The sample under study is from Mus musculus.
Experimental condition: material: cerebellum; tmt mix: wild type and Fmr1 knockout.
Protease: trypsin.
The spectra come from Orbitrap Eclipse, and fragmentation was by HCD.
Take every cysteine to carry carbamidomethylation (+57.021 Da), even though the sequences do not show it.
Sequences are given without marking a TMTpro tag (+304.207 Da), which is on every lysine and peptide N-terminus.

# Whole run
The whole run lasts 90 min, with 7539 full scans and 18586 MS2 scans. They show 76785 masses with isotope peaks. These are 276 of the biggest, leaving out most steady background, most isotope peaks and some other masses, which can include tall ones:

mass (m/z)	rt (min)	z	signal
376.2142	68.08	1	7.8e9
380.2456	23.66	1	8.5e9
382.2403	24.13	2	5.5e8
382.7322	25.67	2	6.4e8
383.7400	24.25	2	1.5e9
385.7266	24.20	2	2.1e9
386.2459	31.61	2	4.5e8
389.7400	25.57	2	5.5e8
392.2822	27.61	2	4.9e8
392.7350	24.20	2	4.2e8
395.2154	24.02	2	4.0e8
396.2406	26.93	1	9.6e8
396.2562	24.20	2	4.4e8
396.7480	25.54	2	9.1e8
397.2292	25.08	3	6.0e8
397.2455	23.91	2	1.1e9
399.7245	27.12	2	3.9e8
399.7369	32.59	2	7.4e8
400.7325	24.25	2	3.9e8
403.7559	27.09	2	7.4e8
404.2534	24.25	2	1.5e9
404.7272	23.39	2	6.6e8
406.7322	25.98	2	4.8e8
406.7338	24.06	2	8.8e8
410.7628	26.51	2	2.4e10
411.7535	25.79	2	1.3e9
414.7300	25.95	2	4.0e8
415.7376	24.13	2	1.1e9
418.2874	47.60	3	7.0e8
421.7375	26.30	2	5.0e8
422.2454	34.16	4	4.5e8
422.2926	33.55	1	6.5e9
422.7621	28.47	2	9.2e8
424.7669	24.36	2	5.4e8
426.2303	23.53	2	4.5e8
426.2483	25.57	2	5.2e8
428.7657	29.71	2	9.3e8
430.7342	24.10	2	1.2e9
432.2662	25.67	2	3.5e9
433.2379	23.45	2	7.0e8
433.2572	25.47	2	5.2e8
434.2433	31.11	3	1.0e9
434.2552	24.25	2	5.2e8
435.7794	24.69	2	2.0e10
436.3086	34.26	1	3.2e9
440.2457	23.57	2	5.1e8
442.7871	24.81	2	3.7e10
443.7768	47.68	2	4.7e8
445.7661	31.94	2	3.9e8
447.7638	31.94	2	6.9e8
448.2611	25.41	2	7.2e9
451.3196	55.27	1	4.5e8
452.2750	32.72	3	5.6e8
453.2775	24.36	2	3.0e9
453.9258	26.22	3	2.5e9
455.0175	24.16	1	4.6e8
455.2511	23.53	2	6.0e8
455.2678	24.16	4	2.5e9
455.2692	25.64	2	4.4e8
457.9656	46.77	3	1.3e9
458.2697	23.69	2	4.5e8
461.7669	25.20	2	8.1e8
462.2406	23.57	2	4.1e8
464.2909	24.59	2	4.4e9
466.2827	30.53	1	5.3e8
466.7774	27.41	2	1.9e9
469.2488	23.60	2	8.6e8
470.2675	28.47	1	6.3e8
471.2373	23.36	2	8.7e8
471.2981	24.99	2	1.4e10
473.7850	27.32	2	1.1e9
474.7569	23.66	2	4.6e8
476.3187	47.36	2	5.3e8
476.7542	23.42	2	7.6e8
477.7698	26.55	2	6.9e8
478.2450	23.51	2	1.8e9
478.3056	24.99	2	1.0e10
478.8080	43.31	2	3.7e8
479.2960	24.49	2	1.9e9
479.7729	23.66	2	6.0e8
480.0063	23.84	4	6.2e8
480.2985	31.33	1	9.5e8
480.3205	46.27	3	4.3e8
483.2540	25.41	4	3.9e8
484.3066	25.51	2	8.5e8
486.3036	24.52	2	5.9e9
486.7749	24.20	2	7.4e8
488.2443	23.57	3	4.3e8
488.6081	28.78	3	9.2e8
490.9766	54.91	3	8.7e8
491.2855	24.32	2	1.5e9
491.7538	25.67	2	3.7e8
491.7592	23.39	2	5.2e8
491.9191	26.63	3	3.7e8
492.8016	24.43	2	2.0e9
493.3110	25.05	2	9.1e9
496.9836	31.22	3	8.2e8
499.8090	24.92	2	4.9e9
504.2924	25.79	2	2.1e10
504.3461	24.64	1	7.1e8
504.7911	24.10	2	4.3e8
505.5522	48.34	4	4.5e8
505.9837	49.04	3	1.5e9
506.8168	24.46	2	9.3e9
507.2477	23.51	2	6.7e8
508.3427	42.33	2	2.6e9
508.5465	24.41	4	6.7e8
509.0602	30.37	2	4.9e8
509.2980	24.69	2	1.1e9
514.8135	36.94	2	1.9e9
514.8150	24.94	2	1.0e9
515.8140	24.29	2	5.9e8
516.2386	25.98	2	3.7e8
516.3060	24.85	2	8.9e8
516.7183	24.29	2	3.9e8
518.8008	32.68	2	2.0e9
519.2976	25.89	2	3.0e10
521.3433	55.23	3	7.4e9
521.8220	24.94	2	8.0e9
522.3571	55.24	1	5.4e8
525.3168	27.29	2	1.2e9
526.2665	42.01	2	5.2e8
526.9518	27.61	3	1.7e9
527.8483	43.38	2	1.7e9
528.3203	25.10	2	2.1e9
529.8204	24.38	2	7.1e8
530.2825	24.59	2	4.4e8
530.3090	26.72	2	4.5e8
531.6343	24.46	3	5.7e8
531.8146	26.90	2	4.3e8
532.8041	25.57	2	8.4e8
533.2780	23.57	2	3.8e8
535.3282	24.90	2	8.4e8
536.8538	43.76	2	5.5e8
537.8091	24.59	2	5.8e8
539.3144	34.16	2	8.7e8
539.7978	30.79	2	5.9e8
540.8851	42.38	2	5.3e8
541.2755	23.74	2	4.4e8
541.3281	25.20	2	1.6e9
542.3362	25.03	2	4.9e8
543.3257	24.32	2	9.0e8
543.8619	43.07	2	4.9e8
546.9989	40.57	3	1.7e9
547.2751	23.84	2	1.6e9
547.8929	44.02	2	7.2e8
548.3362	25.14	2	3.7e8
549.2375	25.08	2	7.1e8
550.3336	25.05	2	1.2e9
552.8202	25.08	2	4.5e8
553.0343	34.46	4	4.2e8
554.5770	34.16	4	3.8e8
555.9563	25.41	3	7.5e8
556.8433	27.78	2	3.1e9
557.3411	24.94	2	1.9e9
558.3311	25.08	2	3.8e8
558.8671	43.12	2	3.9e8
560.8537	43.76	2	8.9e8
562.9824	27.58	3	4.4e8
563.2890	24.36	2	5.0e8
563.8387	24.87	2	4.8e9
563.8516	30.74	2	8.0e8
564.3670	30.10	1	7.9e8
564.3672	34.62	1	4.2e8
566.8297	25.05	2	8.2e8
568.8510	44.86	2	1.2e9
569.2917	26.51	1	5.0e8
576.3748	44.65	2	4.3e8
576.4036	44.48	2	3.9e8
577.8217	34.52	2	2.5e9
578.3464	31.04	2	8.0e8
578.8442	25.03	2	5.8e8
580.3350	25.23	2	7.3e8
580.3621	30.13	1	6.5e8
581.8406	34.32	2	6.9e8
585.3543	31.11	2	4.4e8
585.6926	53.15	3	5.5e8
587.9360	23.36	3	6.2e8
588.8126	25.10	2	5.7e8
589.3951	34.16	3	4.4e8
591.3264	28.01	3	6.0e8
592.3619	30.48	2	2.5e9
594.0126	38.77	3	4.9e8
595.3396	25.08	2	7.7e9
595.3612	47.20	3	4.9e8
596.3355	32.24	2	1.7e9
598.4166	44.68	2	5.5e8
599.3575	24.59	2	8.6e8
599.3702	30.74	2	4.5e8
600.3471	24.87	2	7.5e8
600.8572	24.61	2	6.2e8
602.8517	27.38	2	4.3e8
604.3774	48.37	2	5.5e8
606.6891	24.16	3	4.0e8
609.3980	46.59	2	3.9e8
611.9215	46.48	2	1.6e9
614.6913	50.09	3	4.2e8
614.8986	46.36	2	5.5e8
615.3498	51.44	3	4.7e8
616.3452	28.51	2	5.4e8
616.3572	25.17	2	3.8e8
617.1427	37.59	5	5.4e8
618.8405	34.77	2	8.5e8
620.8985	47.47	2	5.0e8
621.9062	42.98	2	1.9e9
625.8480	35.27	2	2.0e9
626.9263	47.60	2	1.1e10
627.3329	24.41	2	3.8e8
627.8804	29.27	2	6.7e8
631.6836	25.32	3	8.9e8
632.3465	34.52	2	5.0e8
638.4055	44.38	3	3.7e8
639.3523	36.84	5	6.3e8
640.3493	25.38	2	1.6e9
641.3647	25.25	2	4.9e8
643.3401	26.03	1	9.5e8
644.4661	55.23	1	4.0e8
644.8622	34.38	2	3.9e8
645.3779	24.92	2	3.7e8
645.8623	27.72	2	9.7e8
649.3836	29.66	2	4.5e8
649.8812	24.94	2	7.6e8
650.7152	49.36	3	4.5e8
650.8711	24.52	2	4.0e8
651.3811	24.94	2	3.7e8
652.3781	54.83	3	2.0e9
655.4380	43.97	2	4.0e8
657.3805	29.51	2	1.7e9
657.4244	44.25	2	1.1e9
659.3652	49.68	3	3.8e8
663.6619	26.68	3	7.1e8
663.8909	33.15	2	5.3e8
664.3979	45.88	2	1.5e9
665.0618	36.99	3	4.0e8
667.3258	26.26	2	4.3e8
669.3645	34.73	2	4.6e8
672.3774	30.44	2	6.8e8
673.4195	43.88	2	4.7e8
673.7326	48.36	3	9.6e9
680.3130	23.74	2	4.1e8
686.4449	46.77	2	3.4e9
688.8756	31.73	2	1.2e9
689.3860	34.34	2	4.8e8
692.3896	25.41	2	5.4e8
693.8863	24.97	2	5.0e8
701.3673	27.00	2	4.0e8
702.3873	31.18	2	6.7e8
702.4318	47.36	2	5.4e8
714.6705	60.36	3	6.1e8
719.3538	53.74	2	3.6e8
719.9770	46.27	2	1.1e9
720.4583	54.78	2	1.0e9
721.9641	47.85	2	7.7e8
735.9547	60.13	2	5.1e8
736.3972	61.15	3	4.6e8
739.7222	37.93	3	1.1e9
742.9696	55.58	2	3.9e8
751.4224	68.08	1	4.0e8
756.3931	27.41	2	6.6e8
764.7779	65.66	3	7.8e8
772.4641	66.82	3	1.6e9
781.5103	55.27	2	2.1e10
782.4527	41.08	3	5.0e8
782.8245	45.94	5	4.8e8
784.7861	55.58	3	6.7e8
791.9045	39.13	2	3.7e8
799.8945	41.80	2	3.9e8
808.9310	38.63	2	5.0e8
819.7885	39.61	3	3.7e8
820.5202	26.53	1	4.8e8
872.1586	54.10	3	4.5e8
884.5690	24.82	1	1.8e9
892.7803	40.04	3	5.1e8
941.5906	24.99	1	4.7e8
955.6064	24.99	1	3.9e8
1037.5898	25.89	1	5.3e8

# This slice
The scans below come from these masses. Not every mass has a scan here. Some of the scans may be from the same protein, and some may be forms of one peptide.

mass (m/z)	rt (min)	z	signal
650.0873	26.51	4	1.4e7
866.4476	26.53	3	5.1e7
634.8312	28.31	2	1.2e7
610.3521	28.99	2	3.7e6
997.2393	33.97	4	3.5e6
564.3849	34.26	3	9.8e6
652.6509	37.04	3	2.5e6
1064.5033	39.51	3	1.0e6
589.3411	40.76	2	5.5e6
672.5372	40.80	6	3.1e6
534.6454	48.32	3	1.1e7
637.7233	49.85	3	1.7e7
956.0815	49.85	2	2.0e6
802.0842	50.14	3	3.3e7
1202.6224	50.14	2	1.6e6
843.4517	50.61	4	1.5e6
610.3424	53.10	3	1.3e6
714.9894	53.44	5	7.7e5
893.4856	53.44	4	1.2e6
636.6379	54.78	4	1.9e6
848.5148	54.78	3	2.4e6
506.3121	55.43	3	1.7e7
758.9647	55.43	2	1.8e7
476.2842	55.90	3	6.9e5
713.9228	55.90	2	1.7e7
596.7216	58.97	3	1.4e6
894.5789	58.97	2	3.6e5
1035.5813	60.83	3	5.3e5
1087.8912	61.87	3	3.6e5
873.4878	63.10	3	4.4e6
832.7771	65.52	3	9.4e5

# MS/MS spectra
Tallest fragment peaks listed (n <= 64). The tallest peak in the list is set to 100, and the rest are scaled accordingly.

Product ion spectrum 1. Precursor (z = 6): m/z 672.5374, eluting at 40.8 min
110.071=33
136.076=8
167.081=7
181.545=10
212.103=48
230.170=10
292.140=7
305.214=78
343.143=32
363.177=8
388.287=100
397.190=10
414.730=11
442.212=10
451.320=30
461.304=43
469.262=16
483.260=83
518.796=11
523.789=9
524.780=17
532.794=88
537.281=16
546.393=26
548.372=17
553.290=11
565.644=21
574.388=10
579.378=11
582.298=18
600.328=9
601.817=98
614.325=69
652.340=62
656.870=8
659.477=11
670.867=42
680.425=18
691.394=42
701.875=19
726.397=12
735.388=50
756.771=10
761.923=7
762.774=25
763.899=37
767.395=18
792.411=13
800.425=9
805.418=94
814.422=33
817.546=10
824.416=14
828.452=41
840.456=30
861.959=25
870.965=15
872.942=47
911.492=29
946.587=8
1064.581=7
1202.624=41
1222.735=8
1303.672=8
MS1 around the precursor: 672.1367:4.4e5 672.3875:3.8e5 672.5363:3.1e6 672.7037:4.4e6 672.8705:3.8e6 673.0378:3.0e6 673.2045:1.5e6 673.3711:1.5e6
Fragment annotation: y1 +K = 451.320, y2 +Q = 579.378, y3 +T = 680.425, y4 +C = 840.456, y5 +A = 911.492, y6++ +H = 524.780, y7++ +G = 553.290, y8 +P = 1202.624, y8++ = 601.817, y9 +T = 1303.672, y9++ = 652.340, y10++ +V = 701.875, y11++ +M = 767.395, y12++ +N = 824.416, y13++ +P = 872.942, y13+++ = 582.298, y14+++ +K = 726.397, b4 = 691.394, b5 +H = 828.452, b5++ = 414.730, b6++ +H = 483.260, b7 +V = 1064.581, b7++ = 532.794, b8++ +Y = 614.325, b9++ +L = 670.867, b10++ +E = 735.388, b11++ +G = 763.899, b12++ +T = 814.422, b13++ +L = 870.965, b15+++ +LK = 762.774, b7-H2O++ = 523.789, b12-H2O++ = 805.418, b13-H2O++ = 861.959, a3 = 548.372, int(PN) = 212.103, int(PGH) = 292.140, int(PNM) = 343.143, int(PGHA) = 363.177, int(PNMV) = 442.212, int(LK) = 546.393, int(LLK) = 659.477, imm(H) = 110.071, imm(Y) = 136.076, tag ion = 305.214
Leading candidate: ALSDHHVYLEGTLLKPNMVTPGHACTQK (99%)

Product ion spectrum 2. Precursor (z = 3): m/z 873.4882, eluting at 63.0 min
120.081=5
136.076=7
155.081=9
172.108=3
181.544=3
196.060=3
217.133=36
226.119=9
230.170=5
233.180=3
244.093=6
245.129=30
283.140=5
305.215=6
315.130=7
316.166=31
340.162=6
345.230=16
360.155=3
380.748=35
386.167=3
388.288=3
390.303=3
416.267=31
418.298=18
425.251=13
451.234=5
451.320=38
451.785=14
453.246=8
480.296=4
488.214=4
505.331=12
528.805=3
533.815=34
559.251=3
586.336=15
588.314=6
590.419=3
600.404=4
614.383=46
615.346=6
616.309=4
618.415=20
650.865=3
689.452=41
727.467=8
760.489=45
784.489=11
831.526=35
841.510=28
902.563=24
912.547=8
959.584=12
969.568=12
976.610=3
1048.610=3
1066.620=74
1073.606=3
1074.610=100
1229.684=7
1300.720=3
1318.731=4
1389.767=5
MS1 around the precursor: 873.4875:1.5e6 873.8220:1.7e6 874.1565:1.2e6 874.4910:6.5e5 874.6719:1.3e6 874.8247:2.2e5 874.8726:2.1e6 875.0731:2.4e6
Fragment annotation: y1 +K = 451.320, y2 +Y = 614.383, y3 +L = 727.467, y4 +G = 784.489, y5 +G = 841.510, y6 +A = 912.547, y7 +G = 969.568, y8 +P = 1066.620, y8++ = 533.815, y9 +Y = 1229.684, y9++ = 615.346, y10 +A = 1300.720, y10++ = 650.865, b1 +L = 418.298, b2 +S = 505.331, b3 +L = 618.415, b4 +A = 689.452, b5 +A = 760.489, b6 +A = 831.526, b7 +A = 902.563, b8 +G = 959.584, b9 +D = 1074.610, b11 +PF = 1318.731, b12 +A = 1389.767, b3-H2O = 600.404, a1 = 390.303, a3 = 590.419, int(PG) = 155.081, int(PF-CO) = 217.133, int(PGA) = 226.119, int(AGD) = 244.093, int(PF) = 245.129, int(PGAG) = 283.140, int(AAGD) = 315.130, int(PFA) = 316.166, int(PGAGG) = 340.162, int(DPF) = 360.155, int(PGAGGL) = 453.246, imm(F) = 120.081, imm(Y) = 136.076, tag ion = 305.215
Leading candidate: LSLAAAAGDPFAYPGAGGLYK (99%)

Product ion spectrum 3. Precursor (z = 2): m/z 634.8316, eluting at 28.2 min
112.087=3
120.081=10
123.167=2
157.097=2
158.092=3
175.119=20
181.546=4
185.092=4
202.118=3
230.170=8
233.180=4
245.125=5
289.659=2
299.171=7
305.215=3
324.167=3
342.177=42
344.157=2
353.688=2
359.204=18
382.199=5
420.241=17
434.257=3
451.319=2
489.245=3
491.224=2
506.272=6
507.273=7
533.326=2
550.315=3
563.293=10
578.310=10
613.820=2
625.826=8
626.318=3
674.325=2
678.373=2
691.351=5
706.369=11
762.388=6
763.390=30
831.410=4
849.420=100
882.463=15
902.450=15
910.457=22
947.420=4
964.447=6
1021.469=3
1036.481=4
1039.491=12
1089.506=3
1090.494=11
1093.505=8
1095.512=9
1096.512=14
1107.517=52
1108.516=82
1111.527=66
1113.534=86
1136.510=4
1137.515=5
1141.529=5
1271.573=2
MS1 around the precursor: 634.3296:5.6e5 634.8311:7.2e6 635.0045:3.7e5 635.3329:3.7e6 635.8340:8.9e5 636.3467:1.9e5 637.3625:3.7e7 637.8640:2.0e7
Fragment annotation: y1 +R = 175.119, y3 +PS = 359.204, y4 +F = 506.272, y5 +G = 563.293, y6 +Q = 691.351, y7 +A = 762.388, y8 +S = 849.420, b1 +D = 420.241, b2 +S = 507.273, b3 +A = 578.310, b4 +Q = 706.369, b5 +G = 763.390, b6 +F = 910.457, y1-NH3 = 158.092, y2-NH3 = 245.125, y3-NH3 = 342.177, y4-NH3 = 489.245, y6-NH3 = 674.325, y8-H2O = 831.410, a3 = 550.315, a4 = 678.373, a6 = 882.463, precursor-H2O++ = 625.826, precursor-NH3++ = 626.318, int(PS-CO) = 157.097, int(PS) = 185.092, int(SAQG) = 344.157, imm(R-NH3) = 112.087, imm(F) = 120.081, tag ion = 305.215
Leading candidate: DSAQGFPSR (99%)

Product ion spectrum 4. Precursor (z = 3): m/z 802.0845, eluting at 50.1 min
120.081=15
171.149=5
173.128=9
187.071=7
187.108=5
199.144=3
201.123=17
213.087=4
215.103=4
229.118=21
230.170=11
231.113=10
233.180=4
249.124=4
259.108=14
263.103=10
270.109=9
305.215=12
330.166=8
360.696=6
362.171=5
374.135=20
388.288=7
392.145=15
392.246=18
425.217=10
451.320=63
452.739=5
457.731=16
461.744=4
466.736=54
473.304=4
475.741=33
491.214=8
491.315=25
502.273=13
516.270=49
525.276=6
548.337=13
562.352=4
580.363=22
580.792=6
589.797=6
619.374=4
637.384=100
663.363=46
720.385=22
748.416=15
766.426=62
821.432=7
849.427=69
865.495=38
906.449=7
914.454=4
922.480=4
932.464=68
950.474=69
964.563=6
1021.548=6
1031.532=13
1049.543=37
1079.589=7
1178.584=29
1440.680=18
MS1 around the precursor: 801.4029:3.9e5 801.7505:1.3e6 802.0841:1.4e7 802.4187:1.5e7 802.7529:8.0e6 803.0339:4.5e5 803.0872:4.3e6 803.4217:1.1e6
Fragment annotation: y1 +K = 451.320, y2 +E = 580.363, y3 +G = 637.384, y4 +E = 766.426, y5 +V = 865.495, y6 +V = 964.563, y7 +D = 1079.589, b1 +S = 392.246, b2 +V = 491.315, b3 +G = 548.337, b4 +D = 663.363, b5 +G = 720.385, b6 +E = 849.427, b7 +T = 950.474, b8 +V = 1049.543, b9 +E = 1178.584, b11 +FD = 1440.680, y2-H2O = 562.352, y3-H2O = 619.374, y4-H2O = 748.416, b2-H2O = 473.304, b7-H2O = 932.464, b8-H2O = 1031.532, a6 = 821.432, a7 = 922.480, a8 = 1021.548, int(VV-CO) = 171.149, int(TV-CO) = 173.128, int(GE) = 187.071, int(DV-CO) = 187.108, int(VV) = 199.144, int(TV) = 201.123, int(DV) = 215.103, int(VE) = 229.118, int(FD) = 263.103, int(ETV) = 330.166, int(FDV) = 362.171, int(EFD-H2O) = 374.135, int(EFD) = 392.145, int(VEFD) = 491.214, imm(F) = 120.081, tag ion = 305.215
Leading candidate: SVGDGETVEFDVVEGEK (99%)

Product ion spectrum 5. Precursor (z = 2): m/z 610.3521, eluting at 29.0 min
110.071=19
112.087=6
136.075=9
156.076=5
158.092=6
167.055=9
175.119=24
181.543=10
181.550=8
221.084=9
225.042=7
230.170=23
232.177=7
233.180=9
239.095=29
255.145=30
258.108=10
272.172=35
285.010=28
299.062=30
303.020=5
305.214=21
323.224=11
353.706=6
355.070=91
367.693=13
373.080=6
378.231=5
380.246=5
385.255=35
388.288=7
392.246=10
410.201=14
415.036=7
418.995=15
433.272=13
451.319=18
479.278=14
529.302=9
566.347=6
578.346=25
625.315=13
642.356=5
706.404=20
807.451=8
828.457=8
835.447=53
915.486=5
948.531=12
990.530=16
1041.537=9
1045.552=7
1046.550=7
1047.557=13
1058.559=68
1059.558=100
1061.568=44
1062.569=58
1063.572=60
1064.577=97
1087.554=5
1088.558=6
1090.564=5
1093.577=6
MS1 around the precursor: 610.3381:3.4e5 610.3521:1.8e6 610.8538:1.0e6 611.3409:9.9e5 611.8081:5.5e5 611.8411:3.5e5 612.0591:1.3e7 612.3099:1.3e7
Fragment annotation: y1 +R = 175.119, y2 +P = 272.172, y3 +I = 385.255, y5 +QE = 642.356, y7 +SV = 828.457, b1 +S = 392.246, b2 +S = 479.278, b3 +V = 578.346, b4 +Q = 706.404, b5 +E = 835.447, b6 +I = 948.531, y1-NH3 = 158.092, y2-NH3 = 255.145, a5 = 807.451, imm(R-NH3) = 112.087, tag ion = 305.214
Leading candidate: SSVQEIPR (99%)

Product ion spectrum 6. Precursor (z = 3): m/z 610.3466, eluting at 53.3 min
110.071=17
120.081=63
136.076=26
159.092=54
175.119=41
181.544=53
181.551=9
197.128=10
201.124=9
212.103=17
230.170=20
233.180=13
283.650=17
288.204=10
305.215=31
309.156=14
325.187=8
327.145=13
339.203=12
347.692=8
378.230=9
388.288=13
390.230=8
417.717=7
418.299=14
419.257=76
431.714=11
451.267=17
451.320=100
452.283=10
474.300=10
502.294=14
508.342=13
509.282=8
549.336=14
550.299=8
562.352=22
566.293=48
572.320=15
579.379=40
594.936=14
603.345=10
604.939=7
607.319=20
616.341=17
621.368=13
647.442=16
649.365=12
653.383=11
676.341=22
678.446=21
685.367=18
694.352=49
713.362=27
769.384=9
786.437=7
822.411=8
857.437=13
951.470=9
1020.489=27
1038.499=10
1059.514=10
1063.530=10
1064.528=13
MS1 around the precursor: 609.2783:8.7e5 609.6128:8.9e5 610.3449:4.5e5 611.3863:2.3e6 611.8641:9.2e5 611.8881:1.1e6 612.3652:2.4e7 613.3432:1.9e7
Fragment annotation: y1 +K = 451.320, y2 +Q = 579.379, y3 +V = 678.446, b1 +N = 419.257, b2 +M = 550.299, b3 +G = 607.319, b4 +S = 694.352, b6 +WA = 951.470, b7 +S = 1038.499, y2-NH3 = 562.352, y8-NH3++ = 603.345, b4-H2O = 676.341, b7-H2O = 1020.489, imm(W) = 159.092, tag ion = 305.215
Leading candidate: NMGSWASLVQK (99%)

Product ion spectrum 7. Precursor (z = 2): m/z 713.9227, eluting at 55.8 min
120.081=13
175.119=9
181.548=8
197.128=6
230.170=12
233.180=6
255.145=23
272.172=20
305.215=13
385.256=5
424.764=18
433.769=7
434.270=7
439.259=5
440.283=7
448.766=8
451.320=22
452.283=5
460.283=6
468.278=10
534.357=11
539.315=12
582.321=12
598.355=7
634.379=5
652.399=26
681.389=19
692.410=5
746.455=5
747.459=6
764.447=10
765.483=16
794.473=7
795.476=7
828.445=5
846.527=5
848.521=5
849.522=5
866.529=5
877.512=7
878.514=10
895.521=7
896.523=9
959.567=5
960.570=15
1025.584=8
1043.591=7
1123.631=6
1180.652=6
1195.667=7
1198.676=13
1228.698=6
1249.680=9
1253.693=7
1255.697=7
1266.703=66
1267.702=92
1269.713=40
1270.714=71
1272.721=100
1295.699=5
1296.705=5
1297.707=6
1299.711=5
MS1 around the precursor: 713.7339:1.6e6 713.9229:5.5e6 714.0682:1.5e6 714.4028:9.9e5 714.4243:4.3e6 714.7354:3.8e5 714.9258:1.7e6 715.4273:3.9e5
Fragment annotation: y1 +R = 175.119, y2 +P = 272.172, y3 +L = 385.256, y6 +ITF = 746.455, y8 +NV = 959.567, b1 +Y = 468.278, b2 +N = 582.321, b3 +V = 681.389, b4 +I = 794.473, b5 +T = 895.521, y2-NH3 = 255.145, b5-H2O = 877.512, a1 = 440.283, imm(F) = 120.081, tag ion = 305.215
Leading candidate: YNVITFLPR (99%)
Probably co-isolated: FSLLTASSSITEM[+15.9949]K [z=3] - y1 = 451.320, b2 = 539.315, y2 = 598.355, b3 = 652.399, b4 = 765.483, y4 = 828.445, b5 = 866.529

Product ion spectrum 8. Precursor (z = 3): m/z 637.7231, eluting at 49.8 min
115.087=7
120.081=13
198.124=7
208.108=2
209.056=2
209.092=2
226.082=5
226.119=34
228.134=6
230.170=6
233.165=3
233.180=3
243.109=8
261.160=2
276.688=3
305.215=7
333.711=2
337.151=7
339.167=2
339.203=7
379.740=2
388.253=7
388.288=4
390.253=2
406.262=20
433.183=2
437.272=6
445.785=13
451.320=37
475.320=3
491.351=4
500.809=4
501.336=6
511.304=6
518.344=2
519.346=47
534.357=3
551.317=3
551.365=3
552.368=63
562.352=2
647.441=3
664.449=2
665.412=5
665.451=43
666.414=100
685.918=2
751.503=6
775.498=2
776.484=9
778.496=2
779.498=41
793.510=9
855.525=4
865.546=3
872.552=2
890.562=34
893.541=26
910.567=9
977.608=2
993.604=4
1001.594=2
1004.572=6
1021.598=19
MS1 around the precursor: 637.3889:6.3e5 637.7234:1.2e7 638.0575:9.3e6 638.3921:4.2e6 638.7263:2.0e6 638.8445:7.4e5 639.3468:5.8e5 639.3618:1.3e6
Fragment annotation: y1 +K = 451.320, y2 +T = 552.368, y2++ = 276.688, y3 +L = 665.451, y4 +Q = 793.510, y5 +P = 890.562, y5++ = 445.785, b1 +T = 406.262, b2 +I = 519.346, b3 +F = 666.414, b4 +I = 779.498, b5 +N = 893.541, b6 +Q = 1021.598, y2-H2O = 534.357, y3-H2O = 647.441, y4-H2O = 775.498, y4-NH3 = 776.484, y4-H2O++ = 388.253, y5-H2O = 872.552, y5-NH3++ = 437.272, y6-NH3 = 1001.594, y6-H2O++ = 500.809, b2-H2O = 501.336, b6-NH3 = 1004.572, a2 = 491.351, a4 = 751.503, a5 = 865.546, a6 = 993.604, int(QP-CO) = 198.124, int(QP) = 226.119, int(IN) = 228.134, int(IF-CO) = 233.165, int(NQ) = 243.109, int(IF) = 261.160, int(PQL) = 339.203, imm(F) = 120.081, tag ion = 305.215
Leading candidate: TIFINQPQLTK (99%)

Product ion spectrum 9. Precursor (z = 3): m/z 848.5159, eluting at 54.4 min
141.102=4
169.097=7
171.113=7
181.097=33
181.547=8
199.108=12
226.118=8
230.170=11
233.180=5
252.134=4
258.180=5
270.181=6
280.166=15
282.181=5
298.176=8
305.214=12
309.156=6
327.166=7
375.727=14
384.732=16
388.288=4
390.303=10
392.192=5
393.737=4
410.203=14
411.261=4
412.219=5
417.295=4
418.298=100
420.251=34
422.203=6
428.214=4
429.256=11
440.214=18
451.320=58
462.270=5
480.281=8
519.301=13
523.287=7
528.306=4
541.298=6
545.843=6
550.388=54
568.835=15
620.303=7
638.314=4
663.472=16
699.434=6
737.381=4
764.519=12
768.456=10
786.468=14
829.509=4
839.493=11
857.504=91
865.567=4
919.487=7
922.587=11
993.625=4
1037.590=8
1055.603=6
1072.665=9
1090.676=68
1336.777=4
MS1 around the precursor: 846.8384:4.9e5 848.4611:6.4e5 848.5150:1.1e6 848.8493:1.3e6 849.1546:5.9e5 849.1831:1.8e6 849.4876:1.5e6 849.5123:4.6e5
Fragment annotation: y1 +K = 451.320, y2 +V = 550.388, y3 +I = 663.472, y4 +T = 764.519, y5 +T = 865.567, y6 +G = 922.587, y7 +A = 993.625, y8 +P = 1090.676, y8++ = 545.843, b1 +I = 418.298, b4 +PPS = 699.434, b5 +S = 786.468, b6 +A = 857.504, b8 +PT = 1055.603, y8-H2O = 1072.665, b5-H2O = 768.456, b6-H2O = 839.493, b8-H2O = 1037.590, b11-H2O = 1336.777, a1 = 390.303, a6 = 829.509, int(AP-CO) = 141.102, int(AP) = 169.097, int(PT-CO) = 171.113, int(PT-H2O) = 181.097, int(PT) = 199.108, int(PAG) = 226.118, int(PTV-H2O) = 280.166, int(PTV) = 298.176, int(PAGT) = 327.166, int(PTVL) = 411.261, int(PAGTT) = 428.214, int(PPSSA) = 440.214, int(PAGTTI) = 541.298, tag ion = 305.214
Leading candidate: IPPSSAPTVLSVPAGTTIVK (99%)

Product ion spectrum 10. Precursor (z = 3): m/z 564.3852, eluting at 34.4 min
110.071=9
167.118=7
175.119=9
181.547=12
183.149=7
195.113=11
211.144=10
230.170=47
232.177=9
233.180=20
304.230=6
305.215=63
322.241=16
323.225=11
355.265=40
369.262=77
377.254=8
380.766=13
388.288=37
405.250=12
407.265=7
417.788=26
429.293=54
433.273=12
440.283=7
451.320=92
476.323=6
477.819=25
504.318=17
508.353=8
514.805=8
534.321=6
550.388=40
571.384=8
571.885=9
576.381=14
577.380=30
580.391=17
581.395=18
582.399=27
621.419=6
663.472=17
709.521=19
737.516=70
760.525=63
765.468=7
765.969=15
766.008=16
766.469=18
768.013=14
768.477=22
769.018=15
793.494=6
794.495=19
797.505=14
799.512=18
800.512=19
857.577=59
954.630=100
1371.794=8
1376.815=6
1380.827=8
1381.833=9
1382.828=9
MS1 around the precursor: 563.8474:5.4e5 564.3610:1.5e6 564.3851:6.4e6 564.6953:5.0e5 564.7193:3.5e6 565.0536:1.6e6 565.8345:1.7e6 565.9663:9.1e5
Fragment annotation: y1 +K = 451.320, y2 +V = 550.388, y3 +L = 663.472, y4 +P = 760.525, y4++ = 380.766, y5 +P = 857.577, y5++ = 429.293, y6 +P = 954.630, y6++ = 477.819, b1 +K = 737.516, b1++ = 369.262, b2++ +P = 417.788, b5++ +PPL = 571.384, a1 = 709.521, int(PP-CO) = 167.118, int(PL-CO) = 183.149, int(PP) = 195.113, int(PL) = 211.144, int(PPPL) = 405.250, int(PPLV) = 407.265, int(PPPLV) = 504.318, tag ion = 305.215, b5++ iso1 = 571.885
Leading candidate: KPPPLVK (99%)

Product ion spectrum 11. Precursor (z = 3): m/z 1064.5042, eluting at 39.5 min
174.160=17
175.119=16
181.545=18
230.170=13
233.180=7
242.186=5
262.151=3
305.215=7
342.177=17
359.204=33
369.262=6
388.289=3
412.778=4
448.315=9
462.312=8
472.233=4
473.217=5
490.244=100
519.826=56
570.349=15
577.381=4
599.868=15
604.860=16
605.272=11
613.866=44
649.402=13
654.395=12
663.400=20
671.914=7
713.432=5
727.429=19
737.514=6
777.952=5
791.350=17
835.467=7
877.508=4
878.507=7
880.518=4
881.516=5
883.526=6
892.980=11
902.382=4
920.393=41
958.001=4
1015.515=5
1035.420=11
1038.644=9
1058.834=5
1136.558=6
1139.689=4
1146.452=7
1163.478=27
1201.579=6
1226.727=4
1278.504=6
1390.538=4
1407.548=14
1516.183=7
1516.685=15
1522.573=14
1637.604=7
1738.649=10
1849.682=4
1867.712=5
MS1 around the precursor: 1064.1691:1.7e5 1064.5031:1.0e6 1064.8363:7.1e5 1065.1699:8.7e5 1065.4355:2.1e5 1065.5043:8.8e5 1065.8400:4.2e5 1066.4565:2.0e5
Fragment annotation: y1 +R = 175.119, y2 +S = 262.151, y3 +P = 359.204, y4 +M = 490.244, y5 +D = 605.272, y6 +W = 791.350, y7 +E = 920.393, y8 +D = 1035.420, y9 +Q = 1163.478, y10 +D = 1278.504, y11 +E = 1407.548, y12 +D = 1522.573, y13 +D = 1637.604, y14 +T = 1738.649, b1 +K = 737.514, b1++ = 369.262, b2++ +S = 412.778, b3++ +V = 462.312, b4 +D = 1038.644, b4++ = 519.826, b5 +T = 1139.689, b5++ = 570.349, b6 +S = 1226.727, b6++ = 613.866, b7++ +V = 663.400, b8++ +Q = 727.429, b9++ +T = 777.952, b10++ +D = 835.467, b11++ +D = 892.980, b15++ = 1136.558, y3-NH3 = 342.177, y4-H2O = 472.233, y4-NH3 = 473.217, y7-H2O = 902.382, y9-NH3 = 1146.452, y15-NH3 = 1849.682, b6-H2O++ = 604.860, b7-H2O++ = 654.395, precursor-NH3+++ = 1058.834, tag ion = 305.215
Leading candidate: KSVDTSVQTDDEDQDEWDMPSR (99%)

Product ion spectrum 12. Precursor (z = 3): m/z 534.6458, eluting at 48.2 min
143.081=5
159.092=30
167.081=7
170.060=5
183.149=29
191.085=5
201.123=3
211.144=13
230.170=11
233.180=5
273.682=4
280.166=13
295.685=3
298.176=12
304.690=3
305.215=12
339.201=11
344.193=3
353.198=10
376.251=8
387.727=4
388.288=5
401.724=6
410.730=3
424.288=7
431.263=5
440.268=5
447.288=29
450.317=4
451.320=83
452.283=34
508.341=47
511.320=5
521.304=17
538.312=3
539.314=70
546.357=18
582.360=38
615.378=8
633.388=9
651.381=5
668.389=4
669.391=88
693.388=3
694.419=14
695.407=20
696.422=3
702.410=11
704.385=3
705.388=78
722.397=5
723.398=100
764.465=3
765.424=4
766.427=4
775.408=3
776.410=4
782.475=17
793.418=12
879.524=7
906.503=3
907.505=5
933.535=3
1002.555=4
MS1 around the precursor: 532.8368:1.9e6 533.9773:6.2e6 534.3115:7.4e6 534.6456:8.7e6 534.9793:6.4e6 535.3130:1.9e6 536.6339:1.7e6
Fragment annotation: y1 +K = 451.320, y2 +M = 582.360, y3 +S = 669.391, y4 +L = 782.475, y5 +P = 879.524, y5++ = 440.268, b1 +F = 452.283, b2 +S = 539.314, b4 +PS = 723.398, b6 +PL = 933.535, y3-H2O = 651.381, y4-H2O = 764.465, y5-H2O++ = 431.263, b2-H2O = 521.304, b4-H2O = 705.388, b7-H2O = 1002.555, a1 = 424.288, a2 = 511.320, a4 = 695.407, int(PL-CO) = 183.149, int(LS) = 201.123, int(PL) = 211.144, int(SPL-H2O) = 280.166, int(SPL) = 298.176, tag ion = 305.215
Leading candidate: FSPSPLSMK (99%)

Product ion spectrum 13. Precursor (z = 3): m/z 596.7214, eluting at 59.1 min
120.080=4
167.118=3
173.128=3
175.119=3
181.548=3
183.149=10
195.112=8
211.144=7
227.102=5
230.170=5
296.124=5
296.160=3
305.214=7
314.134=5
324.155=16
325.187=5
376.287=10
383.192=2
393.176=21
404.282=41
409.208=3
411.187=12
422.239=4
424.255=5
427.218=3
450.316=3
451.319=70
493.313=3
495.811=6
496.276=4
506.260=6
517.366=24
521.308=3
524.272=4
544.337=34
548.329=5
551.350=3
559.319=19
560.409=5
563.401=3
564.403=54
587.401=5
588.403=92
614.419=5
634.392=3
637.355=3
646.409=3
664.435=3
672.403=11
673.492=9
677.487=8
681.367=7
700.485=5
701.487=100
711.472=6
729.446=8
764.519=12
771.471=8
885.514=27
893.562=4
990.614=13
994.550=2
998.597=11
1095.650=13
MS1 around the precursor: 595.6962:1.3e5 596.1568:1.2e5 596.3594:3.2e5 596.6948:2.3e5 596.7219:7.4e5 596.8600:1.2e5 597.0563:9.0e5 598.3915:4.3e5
Fragment annotation: y1 +K = 451.319, y2 +I = 564.403, y3 +L = 677.487, y4 +S = 764.519, y5 +E = 893.562, y6 +P = 990.614, y6++ = 495.811, y7++ +P = 544.337, b1 +V = 404.282, b2 +L = 517.366, b3 +A = 588.403, b4 +L = 701.487, a1 = 376.287, a3 = 560.409, a4 = 673.492, int(PP-CO) = 167.118, int(LP-CO) = 183.149, int(PP) = 195.112, int(LP) = 211.144, int(PE) = 227.102, int(PES-H2O) = 296.124, int(PES) = 314.134, int(PPE) = 324.155, int(PPES) = 411.187, int(PESL) = 427.218, int(PPESL) = 524.272, int(PPESLI) = 637.355, tag ion = 305.214
Leading candidate: VLALPPESLIK (99%)

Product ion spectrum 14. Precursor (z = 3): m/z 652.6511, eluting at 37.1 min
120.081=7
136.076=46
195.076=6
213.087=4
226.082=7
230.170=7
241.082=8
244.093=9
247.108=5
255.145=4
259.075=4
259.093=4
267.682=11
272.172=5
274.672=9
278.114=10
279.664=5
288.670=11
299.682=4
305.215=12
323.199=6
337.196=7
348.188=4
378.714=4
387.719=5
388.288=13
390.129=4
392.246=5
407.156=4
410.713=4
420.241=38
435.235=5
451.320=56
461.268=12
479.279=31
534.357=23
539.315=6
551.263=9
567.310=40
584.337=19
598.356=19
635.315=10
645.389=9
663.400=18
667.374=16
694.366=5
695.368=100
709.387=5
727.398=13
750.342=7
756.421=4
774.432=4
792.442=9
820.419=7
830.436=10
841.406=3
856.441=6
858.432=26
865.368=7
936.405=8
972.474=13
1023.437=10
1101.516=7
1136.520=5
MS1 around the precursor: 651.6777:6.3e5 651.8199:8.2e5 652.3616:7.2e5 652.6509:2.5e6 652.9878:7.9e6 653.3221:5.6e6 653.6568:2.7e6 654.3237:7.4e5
Fragment annotation: y2 +PR = 272.172, y3 +Y = 435.235, y5 +AE = 635.315, y6 +D = 750.342, y7 +D = 865.368, y8 +A = 936.405, y9 +S = 1023.437, y10 +L = 1136.520, b1 +S = 392.246, b2 +S = 479.279, b5 +PPM[+15.9949] = 820.419, y2-NH3 = 255.145, b2-H2O = 461.268, b5-CH4SO = 756.421, imm(Y) = 136.076, tag ion = 305.215
Leading candidate: SSPPM[+15.9949]LSADDAEYPR (99%)
Probably co-isolated: DFQYNEEEM[+15.9949]K [z=3] - y1 = 451.320, b2 = 567.310, y2 = 598.356, b3 = 695.368, y3 = 727.398, y4 = 856.441, b4 = 858.432, b5 = 972.474, b6 = 1101.516

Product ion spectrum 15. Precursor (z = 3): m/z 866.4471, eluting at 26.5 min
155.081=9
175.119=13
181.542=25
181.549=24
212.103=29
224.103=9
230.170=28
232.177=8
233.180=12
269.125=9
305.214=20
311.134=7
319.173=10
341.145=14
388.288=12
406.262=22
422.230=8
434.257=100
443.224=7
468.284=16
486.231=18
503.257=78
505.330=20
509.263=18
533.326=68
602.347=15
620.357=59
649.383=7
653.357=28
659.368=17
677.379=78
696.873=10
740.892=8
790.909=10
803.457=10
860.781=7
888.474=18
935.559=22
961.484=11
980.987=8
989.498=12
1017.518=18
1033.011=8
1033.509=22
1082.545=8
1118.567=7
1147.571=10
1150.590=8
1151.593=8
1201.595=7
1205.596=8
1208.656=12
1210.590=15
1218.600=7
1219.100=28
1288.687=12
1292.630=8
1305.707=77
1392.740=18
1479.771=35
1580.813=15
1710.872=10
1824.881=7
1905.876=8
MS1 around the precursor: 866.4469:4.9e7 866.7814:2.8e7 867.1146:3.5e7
Fragment annotation: y1 +R = 175.119, y3 +GS = 319.173, y5 +PS = 503.257, y6 +K = 935.559, y6++ = 468.284, y9 +GSE = 1208.656, y10 +P = 1305.707, y10++ = 653.357, y11 +S = 1392.740, y11++ = 696.873, y12 +S = 1479.771, y13 +T = 1580.813, y13++ = 790.909, y17++ = 989.498, y18++ +S = 1033.011, y19++ +V = 1082.545, b1 +E = 434.257, b2 +V = 533.326, b3 +S = 620.357, b4 +G = 677.379, b6 +PN = 888.474, b7 +E = 1017.518, b8 +T = 1118.567, b9 +S = 1205.596, b10 +S = 1292.630, y5-NH3 = 486.231, y10-NH3 = 1288.687, y17-NH3++ = 980.987, b3-H2O = 602.347, b4-H2O = 659.368, a1 = 406.262, a2 = 505.330, a4 = 649.383, int(GP) = 155.081, int(PN) = 212.103, int(GPN) = 269.125, int(PNE) = 341.145, int(PGSEK) = 803.457, tag ion = 305.214
Leading candidate: EVSGPNETSSPGSEKPSGSR (99%)

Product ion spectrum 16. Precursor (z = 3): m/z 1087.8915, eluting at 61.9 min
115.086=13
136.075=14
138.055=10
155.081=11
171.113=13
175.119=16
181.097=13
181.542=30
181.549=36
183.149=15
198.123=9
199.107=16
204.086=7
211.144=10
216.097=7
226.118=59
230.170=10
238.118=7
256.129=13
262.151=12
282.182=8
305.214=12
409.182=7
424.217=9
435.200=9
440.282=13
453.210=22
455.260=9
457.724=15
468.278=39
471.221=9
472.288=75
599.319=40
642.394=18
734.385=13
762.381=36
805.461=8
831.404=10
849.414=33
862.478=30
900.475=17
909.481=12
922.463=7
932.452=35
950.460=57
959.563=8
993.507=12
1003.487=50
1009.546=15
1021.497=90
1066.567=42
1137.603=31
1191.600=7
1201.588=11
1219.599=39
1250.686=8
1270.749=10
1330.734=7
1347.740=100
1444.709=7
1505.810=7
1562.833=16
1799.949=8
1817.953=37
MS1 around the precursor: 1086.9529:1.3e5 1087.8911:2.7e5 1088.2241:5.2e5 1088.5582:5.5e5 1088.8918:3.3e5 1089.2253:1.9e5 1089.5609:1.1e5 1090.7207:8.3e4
Fragment annotation: y1 +R = 175.119, y2 +S = 262.151, y4 +PI = 472.288, y6 +GL = 642.394, y7 +Y = 805.461, y8 +G = 862.478, y9 +F = 1009.546, y10 +G = 1066.567, y11 +A = 1137.603, y12 +L = 1250.686, y13 +P = 1347.740, y15 +GT = 1505.810, y16 +G = 1562.833, y19 +PGT = 1817.953, y19++ = 909.481, b1 +Y = 468.278, b2 +M = 599.319, b3 +Y = 762.381, b4 +S = 849.414, b5 +T = 950.460, b6 +A = 1021.497, b8 +PT = 1219.599, b10 +PQ = 1444.709, y4-NH3 = 455.260, y19-H2O = 1799.949, y19-H2O++ = 900.475, b4-H2O = 831.404, b5-H2O = 932.452, b6-H2O = 1003.487, b8-H2O = 1201.588, a1 = 440.282, a3 = 734.385, a5 = 922.463, a6 = 993.507, a8 = 1191.600, int(PG) = 155.081, int(GL) = 171.113, int(PT-H2O) = 181.097, int(PL-CO) = 183.149, int(PQ-CO) = 198.123, int(PT) = 199.107, int(PL) = 211.144, int(GTG) = 216.097, int(PQ) = 226.118, int(PGT-H2O) = 238.118, int(PGT) = 256.129, int(PLA) = 282.182, int(PTPQ) = 424.217, int(PGTGGT) = 471.221, imm(Y) = 136.075, tag ion = 305.214
Leading candidate: YMYSTAPTPQPGTGGTPLAGFGYGLPISR (99%)

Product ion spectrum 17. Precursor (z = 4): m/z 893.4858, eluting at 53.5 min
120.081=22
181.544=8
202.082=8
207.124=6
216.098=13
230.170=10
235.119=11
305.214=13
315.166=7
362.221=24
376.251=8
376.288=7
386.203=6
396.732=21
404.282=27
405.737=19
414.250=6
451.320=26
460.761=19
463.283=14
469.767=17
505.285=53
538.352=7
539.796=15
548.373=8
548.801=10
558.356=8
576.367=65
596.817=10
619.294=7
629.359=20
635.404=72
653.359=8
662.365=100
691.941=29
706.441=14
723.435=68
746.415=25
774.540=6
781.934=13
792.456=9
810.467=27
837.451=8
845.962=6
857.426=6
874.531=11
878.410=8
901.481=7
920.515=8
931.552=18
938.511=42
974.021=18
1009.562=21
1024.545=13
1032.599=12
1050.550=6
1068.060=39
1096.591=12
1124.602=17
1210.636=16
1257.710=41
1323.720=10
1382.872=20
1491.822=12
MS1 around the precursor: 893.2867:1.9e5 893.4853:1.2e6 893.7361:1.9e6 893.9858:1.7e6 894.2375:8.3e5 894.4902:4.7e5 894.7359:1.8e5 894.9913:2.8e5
Fragment annotation: y1 +K = 451.320, y2 +S = 538.352, y3 +P = 635.404, y4 +A = 706.441, y6 +PA = 874.531, y7 +G = 931.552, y8 +T = 1032.599, y10 +PQ = 1257.710, y10++ = 629.359, y12 +PH = 1491.822, y12++ = 746.415, y13++ +A = 781.934, y14++ +Q = 845.962, y17++ +AGQ = 974.021, y18++ +T = 1024.545, y19++ +S = 1068.060, y20++ +I = 1124.602, b1 +A = 376.251, b2 +S = 463.283, b3 +I = 576.367, b4 +F = 723.435, b5 +S = 810.467, b7 +QA = 1009.562, b8 +S = 1096.591, b9 +N = 1210.636, b10 +L = 1323.720, y14-NH3++ = 837.451, y15-NH3++ = 901.481, b3-H2O = 558.356, b5-H2O = 792.456, b6-H2O = 920.515, a3 = 548.373, int(SN) = 202.082, int(PH-CO) = 207.124, int(SQ) = 216.098, int(PH) = 235.119, int(SNL) = 315.166, int(ASNL) = 386.203, imm(F) = 120.081, tag ion = 305.214
Leading candidate: ASIFSQASNLISTAGQQAPHPQTGPAAPSK (99%)

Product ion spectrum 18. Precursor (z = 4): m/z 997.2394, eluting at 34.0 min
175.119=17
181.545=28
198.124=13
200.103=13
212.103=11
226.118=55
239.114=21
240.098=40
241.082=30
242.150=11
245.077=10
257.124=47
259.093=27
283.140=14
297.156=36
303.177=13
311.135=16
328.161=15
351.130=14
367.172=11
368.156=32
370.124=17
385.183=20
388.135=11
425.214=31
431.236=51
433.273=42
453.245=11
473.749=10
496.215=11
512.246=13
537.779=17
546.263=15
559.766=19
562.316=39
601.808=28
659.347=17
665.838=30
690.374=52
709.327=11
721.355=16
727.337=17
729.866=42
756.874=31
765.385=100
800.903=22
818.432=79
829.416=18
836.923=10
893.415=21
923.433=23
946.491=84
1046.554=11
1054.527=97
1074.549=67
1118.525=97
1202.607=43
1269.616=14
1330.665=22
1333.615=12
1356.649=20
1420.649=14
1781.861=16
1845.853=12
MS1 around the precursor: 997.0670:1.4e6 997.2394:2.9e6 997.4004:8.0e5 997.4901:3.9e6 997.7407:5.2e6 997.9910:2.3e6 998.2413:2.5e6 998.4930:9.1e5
Fragment annotation: y1 +R = 175.119, y2 +Q = 303.177, y3 +Q = 431.236, y4 +D = 546.263, y5 +L = 659.347, y7 +SM[+15.9949] = 893.415, y9 +PQ = 1118.525, y9++ = 559.766, y11 +SQ = 1333.615, y12 +S = 1420.649, b1 +Q = 433.273, b2 +E = 562.316, b3 +Q = 690.374, b4 +Q = 818.432, b5 +Q = 946.491, b6 +Q = 1074.549, b7 +Q = 1202.607, b8 +Q = 1330.665, y7-CH4SO = 829.416, y9-CH4SO = 1054.527, y11-CH4SO = 1269.616, y12-CH4SO = 1356.649, a6 = 1046.554, int(AAV) = 242.150, int(APQ) = 297.156, int(QQA) = 328.161, int(QQQ) = 385.183, int(PQAQ) = 425.214, int(PQAQS) = 512.246
Leading candidate: QEQQQQQQQAAAVAAASAPQAQSSQPQSM[+15.9949]LDQQR (99%)

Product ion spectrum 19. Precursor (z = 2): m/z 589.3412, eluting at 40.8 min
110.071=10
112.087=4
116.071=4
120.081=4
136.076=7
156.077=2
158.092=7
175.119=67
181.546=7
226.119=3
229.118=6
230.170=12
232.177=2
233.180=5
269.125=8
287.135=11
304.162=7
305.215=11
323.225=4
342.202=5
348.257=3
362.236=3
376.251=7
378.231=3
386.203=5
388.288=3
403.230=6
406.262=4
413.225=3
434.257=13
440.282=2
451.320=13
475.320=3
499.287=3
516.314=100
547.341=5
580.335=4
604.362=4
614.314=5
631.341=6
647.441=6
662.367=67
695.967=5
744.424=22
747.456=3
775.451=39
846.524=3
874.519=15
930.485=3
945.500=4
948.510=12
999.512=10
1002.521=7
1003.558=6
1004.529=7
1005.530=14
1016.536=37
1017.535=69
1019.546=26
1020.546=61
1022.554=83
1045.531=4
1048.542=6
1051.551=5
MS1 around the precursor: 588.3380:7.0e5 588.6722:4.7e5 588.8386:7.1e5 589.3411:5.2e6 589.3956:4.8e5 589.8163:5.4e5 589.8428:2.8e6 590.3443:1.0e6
Fragment annotation: y1 +R = 175.119, y2 +E = 304.162, y3 +V = 403.230, y4 +L = 516.314, y5 +D = 631.341, y6 +L = 744.424, b1 +E = 434.257, b2 +L = 547.341, b3 +D = 662.367, b4 +L = 775.451, b5 +V = 874.519, b6 +E = 1003.558, y1-NH3 = 158.092, y2-NH3 = 287.135, y3-NH3 = 386.203, y4-NH3 = 499.287, y5-NH3 = 614.314, a1 = 406.262, a4 = 747.456, a5 = 846.524, precursor-H2O++ = 580.335, int(LD) = 229.118, int(LDL) = 342.202, imm(R-NH3) = 112.087, tag ion = 305.215
Leading candidate: ELDLVER (99%)

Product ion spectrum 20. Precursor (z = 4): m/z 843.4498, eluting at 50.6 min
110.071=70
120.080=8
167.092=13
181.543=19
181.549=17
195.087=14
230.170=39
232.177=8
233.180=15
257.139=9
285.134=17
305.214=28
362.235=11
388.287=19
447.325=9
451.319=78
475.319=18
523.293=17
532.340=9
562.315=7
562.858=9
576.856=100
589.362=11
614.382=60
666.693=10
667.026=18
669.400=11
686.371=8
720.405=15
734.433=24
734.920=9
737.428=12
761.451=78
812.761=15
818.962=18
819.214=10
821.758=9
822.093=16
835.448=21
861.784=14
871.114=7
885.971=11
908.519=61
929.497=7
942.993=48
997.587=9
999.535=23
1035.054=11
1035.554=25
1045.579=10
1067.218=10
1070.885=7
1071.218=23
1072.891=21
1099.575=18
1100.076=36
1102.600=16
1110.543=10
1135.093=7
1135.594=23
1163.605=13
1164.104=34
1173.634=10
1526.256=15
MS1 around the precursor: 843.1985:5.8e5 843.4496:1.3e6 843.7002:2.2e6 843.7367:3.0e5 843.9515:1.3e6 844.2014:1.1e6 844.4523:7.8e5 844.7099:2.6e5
Fragment annotation: y1 +K = 451.319, y2 +Y = 614.382, y3 +F = 761.451, y4 +F = 908.519, y5 +H = 1045.579, y5++ = 523.293, y6 +G = 1102.600, y7 +A = 1173.634, b1 +G = 362.235, b2 +I = 475.319, b3 +G = 532.340, b4 +G = 589.362, b5 +M = 720.405, b6++ +K = 576.856, b11++ = 835.448, b12++ +T = 885.971, b13++ +N = 942.993, b14++ +L = 999.535, b15++ +A = 1035.054, b16++ +E = 1099.575, b17++ +A = 1135.093, b18++ +G = 1163.605, b19+++ +H = 821.758, a2 = 447.325, int(GH-CO) = 167.092, int(GH) = 195.087, int(HF-CO) = 257.139, int(HF) = 285.134, imm(H) = 110.071, imm(F) = 120.080, tag ion = 305.214, b19+++ iso1 = 822.093, b15++ iso1 = 1035.554, b16++ iso1 = 1100.076, b18++ iso1 = 1164.104
Leading candidate: GIGGMKPSMSDTNLAEAGHFFYK (99%)

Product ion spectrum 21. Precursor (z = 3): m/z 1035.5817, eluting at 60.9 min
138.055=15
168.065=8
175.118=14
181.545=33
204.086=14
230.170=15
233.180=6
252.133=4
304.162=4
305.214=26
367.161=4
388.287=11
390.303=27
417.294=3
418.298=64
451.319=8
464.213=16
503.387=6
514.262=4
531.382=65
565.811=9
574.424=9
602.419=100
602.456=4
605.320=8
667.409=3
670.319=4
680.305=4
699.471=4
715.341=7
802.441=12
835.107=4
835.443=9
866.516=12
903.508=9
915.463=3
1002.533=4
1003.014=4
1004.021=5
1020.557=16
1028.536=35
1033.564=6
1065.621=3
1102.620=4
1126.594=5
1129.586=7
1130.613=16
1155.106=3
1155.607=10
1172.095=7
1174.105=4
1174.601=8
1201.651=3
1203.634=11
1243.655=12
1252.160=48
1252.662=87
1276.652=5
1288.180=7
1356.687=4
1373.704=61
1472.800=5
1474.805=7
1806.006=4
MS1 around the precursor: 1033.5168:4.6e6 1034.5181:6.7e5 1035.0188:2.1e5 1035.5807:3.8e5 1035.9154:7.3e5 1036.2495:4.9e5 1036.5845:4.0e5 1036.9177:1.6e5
Fragment annotation: y1 +R = 175.118, y2 +E = 304.162, y7 = 802.441, y9 +PE = 1028.536, y10 +T = 1129.586, y11 +F = 1276.652, y12 +P = 1373.704, y13 +K = 1806.006, y13++ = 903.508, y15++ +SF = 1020.557, y17++ +PD = 1126.594, y18++ +G = 1155.106, y19++ +P = 1203.634, y20++ +P = 1252.160, y20+++ = 835.107, b1 +L = 418.298, b2 +L = 531.382, b3 +A = 602.419, b4 +P = 699.471, b8 = 1065.621, b11++ +SFK = 866.516, y4-NH3 = 514.262, y12-NH3 = 1356.687, y20-NH3++ = 1243.655, a1 = 390.303, a2 = 503.387, a3 = 574.424, int(PPG) = 252.133, int(PGPD) = 367.161, int(PPGPD) = 464.213, int(SFK) = 667.409, tag ion = 305.214, y20+++ iso1 = 835.443, y20++ iso1 = 1252.662
Leading candidate: LLAPPGPDSFKPFTPESLANIER (99%)

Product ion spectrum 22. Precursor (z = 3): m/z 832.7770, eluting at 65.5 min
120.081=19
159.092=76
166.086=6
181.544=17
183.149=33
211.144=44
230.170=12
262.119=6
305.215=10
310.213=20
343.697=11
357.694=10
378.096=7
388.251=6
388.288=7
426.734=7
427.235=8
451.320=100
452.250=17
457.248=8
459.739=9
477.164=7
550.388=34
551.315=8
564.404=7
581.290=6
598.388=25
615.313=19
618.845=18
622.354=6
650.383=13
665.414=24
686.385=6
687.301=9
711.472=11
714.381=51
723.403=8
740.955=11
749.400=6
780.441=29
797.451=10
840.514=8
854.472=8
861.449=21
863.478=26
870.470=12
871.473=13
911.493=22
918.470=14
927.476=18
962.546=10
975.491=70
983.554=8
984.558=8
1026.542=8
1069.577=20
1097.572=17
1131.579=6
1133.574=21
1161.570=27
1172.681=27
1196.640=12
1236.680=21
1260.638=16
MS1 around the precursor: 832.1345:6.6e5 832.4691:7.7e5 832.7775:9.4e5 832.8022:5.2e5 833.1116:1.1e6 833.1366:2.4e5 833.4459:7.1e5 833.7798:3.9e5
Fragment annotation: y1 +K = 451.320, y2 +V = 550.388, y3 +D = 665.414, y4 +D = 780.441, y5 +M[+15.9949] = 927.476, y6 +V = 1026.542, y8 +PL = 1236.680, y8++ = 618.845, b1 +M[+15.9949] = 452.250, b2 +Y = 615.313, b3 +V = 714.381, b4 +F = 861.449, b5 +G = 918.470, b6 +G = 975.491, b7 +W = 1161.570, b8 +V = 1260.638, y5-CH4SO = 863.478, y6-CH4SO = 962.546, y8-CH4SO = 1172.681, b2-CH4SO = 551.315, b3-CH4SO = 650.383, b4-CH4SO = 797.451, b5-CH4SO = 854.472, b6-CH4SO = 911.493, b7-CH4SO = 1097.572, b8-CH4SO = 1196.640, a3 = 686.385, a7 = 1133.574, int(PL-CO) = 183.149, int(PL) = 211.144, int(FGG) = 262.119, int(VPL) = 310.213, int(M[+15.9949]DD) = 378.096, int(PLVM[+15.9949]) = 457.248, int(VM[+15.9949]DD) = 477.164, int(PLVM[+15.9949]DD) = 687.301, imm(F) = 120.081, imm(W) = 159.092, tag ion = 305.215
Leading candidate: M[+15.9949]YVFGGWVPLVM[+15.9949]DDVK (99%)

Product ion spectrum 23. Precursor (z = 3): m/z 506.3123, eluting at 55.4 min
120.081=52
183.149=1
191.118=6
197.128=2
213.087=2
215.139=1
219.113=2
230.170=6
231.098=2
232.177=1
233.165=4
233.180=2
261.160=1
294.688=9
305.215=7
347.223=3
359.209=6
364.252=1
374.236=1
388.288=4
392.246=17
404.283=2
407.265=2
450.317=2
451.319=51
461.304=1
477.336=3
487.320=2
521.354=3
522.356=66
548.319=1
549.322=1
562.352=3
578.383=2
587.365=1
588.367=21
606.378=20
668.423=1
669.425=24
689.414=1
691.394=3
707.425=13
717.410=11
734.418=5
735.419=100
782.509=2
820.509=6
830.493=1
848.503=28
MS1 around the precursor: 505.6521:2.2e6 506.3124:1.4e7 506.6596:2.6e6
Fragment annotation: y1 +K = 451.319, y2 +A = 522.356, y3 +F = 669.425, y4 +L = 782.509, b1 +S = 392.246, b3 +LT = 606.378, b4 +E = 735.419, b5 +L = 848.503, b2-H2O = 487.320, b3-H2O = 588.367, b4-H2O = 717.410, b5-H2O = 830.493, a1 = 364.252, a2 = 477.336, a3 = 578.383, a4 = 707.425, a5 = 820.509, int(FA-CO) = 191.118, int(LT-H2O) = 197.128, int(TE-H2O) = 213.087, int(LT) = 215.139, int(FA) = 219.113, int(TE) = 231.098, int(LF-CO) = 233.165, int(LF) = 261.160, imm(F) = 120.081, tag ion = 305.215
Leading candidate: SLTELFAK (99%)

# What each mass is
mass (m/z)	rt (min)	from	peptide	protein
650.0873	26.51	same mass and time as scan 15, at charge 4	EVSGPNETSSPGSEKPSGSR	Srcin1
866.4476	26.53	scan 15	EVSGPNETSSPGSEKPSGSR	Srcin1
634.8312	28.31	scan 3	DSAQGFPSR	Pclo
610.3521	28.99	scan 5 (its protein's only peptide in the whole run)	SSVQEIPR	Fbxo30 (rests on one peptide)
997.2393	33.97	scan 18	QEQQQQQQQAAAVAAASAPQAQSSQPQSM[+15.9949]LDQQR	Brd4
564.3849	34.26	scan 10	KPPPLVK	Pclo
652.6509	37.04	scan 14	SSPPM[+15.9949]LSADDAEYPR	Srcin1
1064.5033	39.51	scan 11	KSVDTSVQTDDEDQDEWDMPSR	Pclo
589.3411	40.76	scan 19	ELDLVER	Pclo
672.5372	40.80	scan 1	ALSDHHVYLEGTLLKPNMVTPGHACTQK	Aldoa
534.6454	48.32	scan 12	FSPSPLSMK	Pdk2 (or a close relative)
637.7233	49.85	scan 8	TIFINQPQLTK	Atp8a1
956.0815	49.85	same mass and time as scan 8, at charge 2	TIFINQPQLTK	Atp8a1
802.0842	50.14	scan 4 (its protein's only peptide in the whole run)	SVGDGETVEFDVVEGEK	Ybx1 (or a close relative) (rests on one peptide)
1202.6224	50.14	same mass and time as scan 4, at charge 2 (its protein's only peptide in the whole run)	SVGDGETVEFDVVEGEK	Ybx1 (or a close relative) (rests on one peptide)
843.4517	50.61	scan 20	GIGGMKPSMSDTNLAEAGHFFYK	Pclo
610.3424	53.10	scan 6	NMGSWASLVQK	Brd4
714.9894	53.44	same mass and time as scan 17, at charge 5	ASIFSQASNLISTAGQQAPHPQTGPAAPSK	Pclo
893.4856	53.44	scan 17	ASIFSQASNLISTAGQQAPHPQTGPAAPSK	Pclo
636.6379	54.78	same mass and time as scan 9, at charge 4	IPPSSAPTVLSVPAGTTIVK	Hcfc1
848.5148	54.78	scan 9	IPPSSAPTVLSVPAGTTIVK	Hcfc1
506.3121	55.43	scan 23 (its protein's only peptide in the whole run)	SLTELFAK	Trnt1 (rests on one peptide)
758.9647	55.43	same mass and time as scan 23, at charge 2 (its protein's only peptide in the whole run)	SLTELFAK	Trnt1 (rests on one peptide)
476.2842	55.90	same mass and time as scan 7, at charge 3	YNVITFLPR	Atp8a1
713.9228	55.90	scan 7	YNVITFLPR	Atp8a1
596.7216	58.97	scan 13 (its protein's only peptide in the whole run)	VLALPPESLIK	Rars2 (rests on one peptide)
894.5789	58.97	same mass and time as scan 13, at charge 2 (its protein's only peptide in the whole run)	VLALPPESLIK	Rars2 (rests on one peptide)
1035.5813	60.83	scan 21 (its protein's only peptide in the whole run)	LLAPPGPDSFKPFTPESLANIER	Scn8a (rests on one peptide)
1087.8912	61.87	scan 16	YMYSTAPTPQPGTGGTPLAGFGYGLPISR	Pdk2
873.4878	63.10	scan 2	LSLAAAAGDPFAYPGAGGLYK	Srcin1
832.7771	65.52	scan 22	M[+15.9949]YVFGGWVPLVM[+15.9949]DDVK	Hcfc1

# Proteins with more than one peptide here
- Scans 2, 14 and 15: 3 peptides of SRC kinase signaling inhibitor 1 (Srcin1, A0A571BDG0). These scans cover residues 12-26, 409-429 and 1188-1207 of its 1225 residues.
- Scans 3, 10, 11, 17, 19 and 20: 6 peptides of Protein piccolo (Pclo, Q9QYX7). These scans cover residues 644-650, 874-903, 1417-1425, 2915-2937, 3395-3416 and 3697-3703 of its 5068 residues.
- Scans 6 and 18: 2 peptides of Bromodomain-containing protein 4 (Brd4, Q9ESU6). These scans cover residues 1234-1244 and 1330-1363 of its 1400 residues.
- Scans 7 and 8: 2 peptides of Phospholipid-transporting ATPase IA (Atp8a1, P70704). These scans cover residues 38-48 and 59-67 of its 1164 residues.
- Scans 9 and 22: 2 peptides of Host cell factor 1 (Hcfc1, Q61191). These scans cover residues 267-282 and 559-578 of its 2045 residues.
- Scans 12 and 16: 2 peptides of [Pyruvate dehydrogenase (acetyl-transferring)] kinase isozyme 2, mitochondrial (Pdk2, Q9JK42). These scans cover residues 26-34 and 306-334 of its 407 residues. 1 of the peptides could also come from a close relative.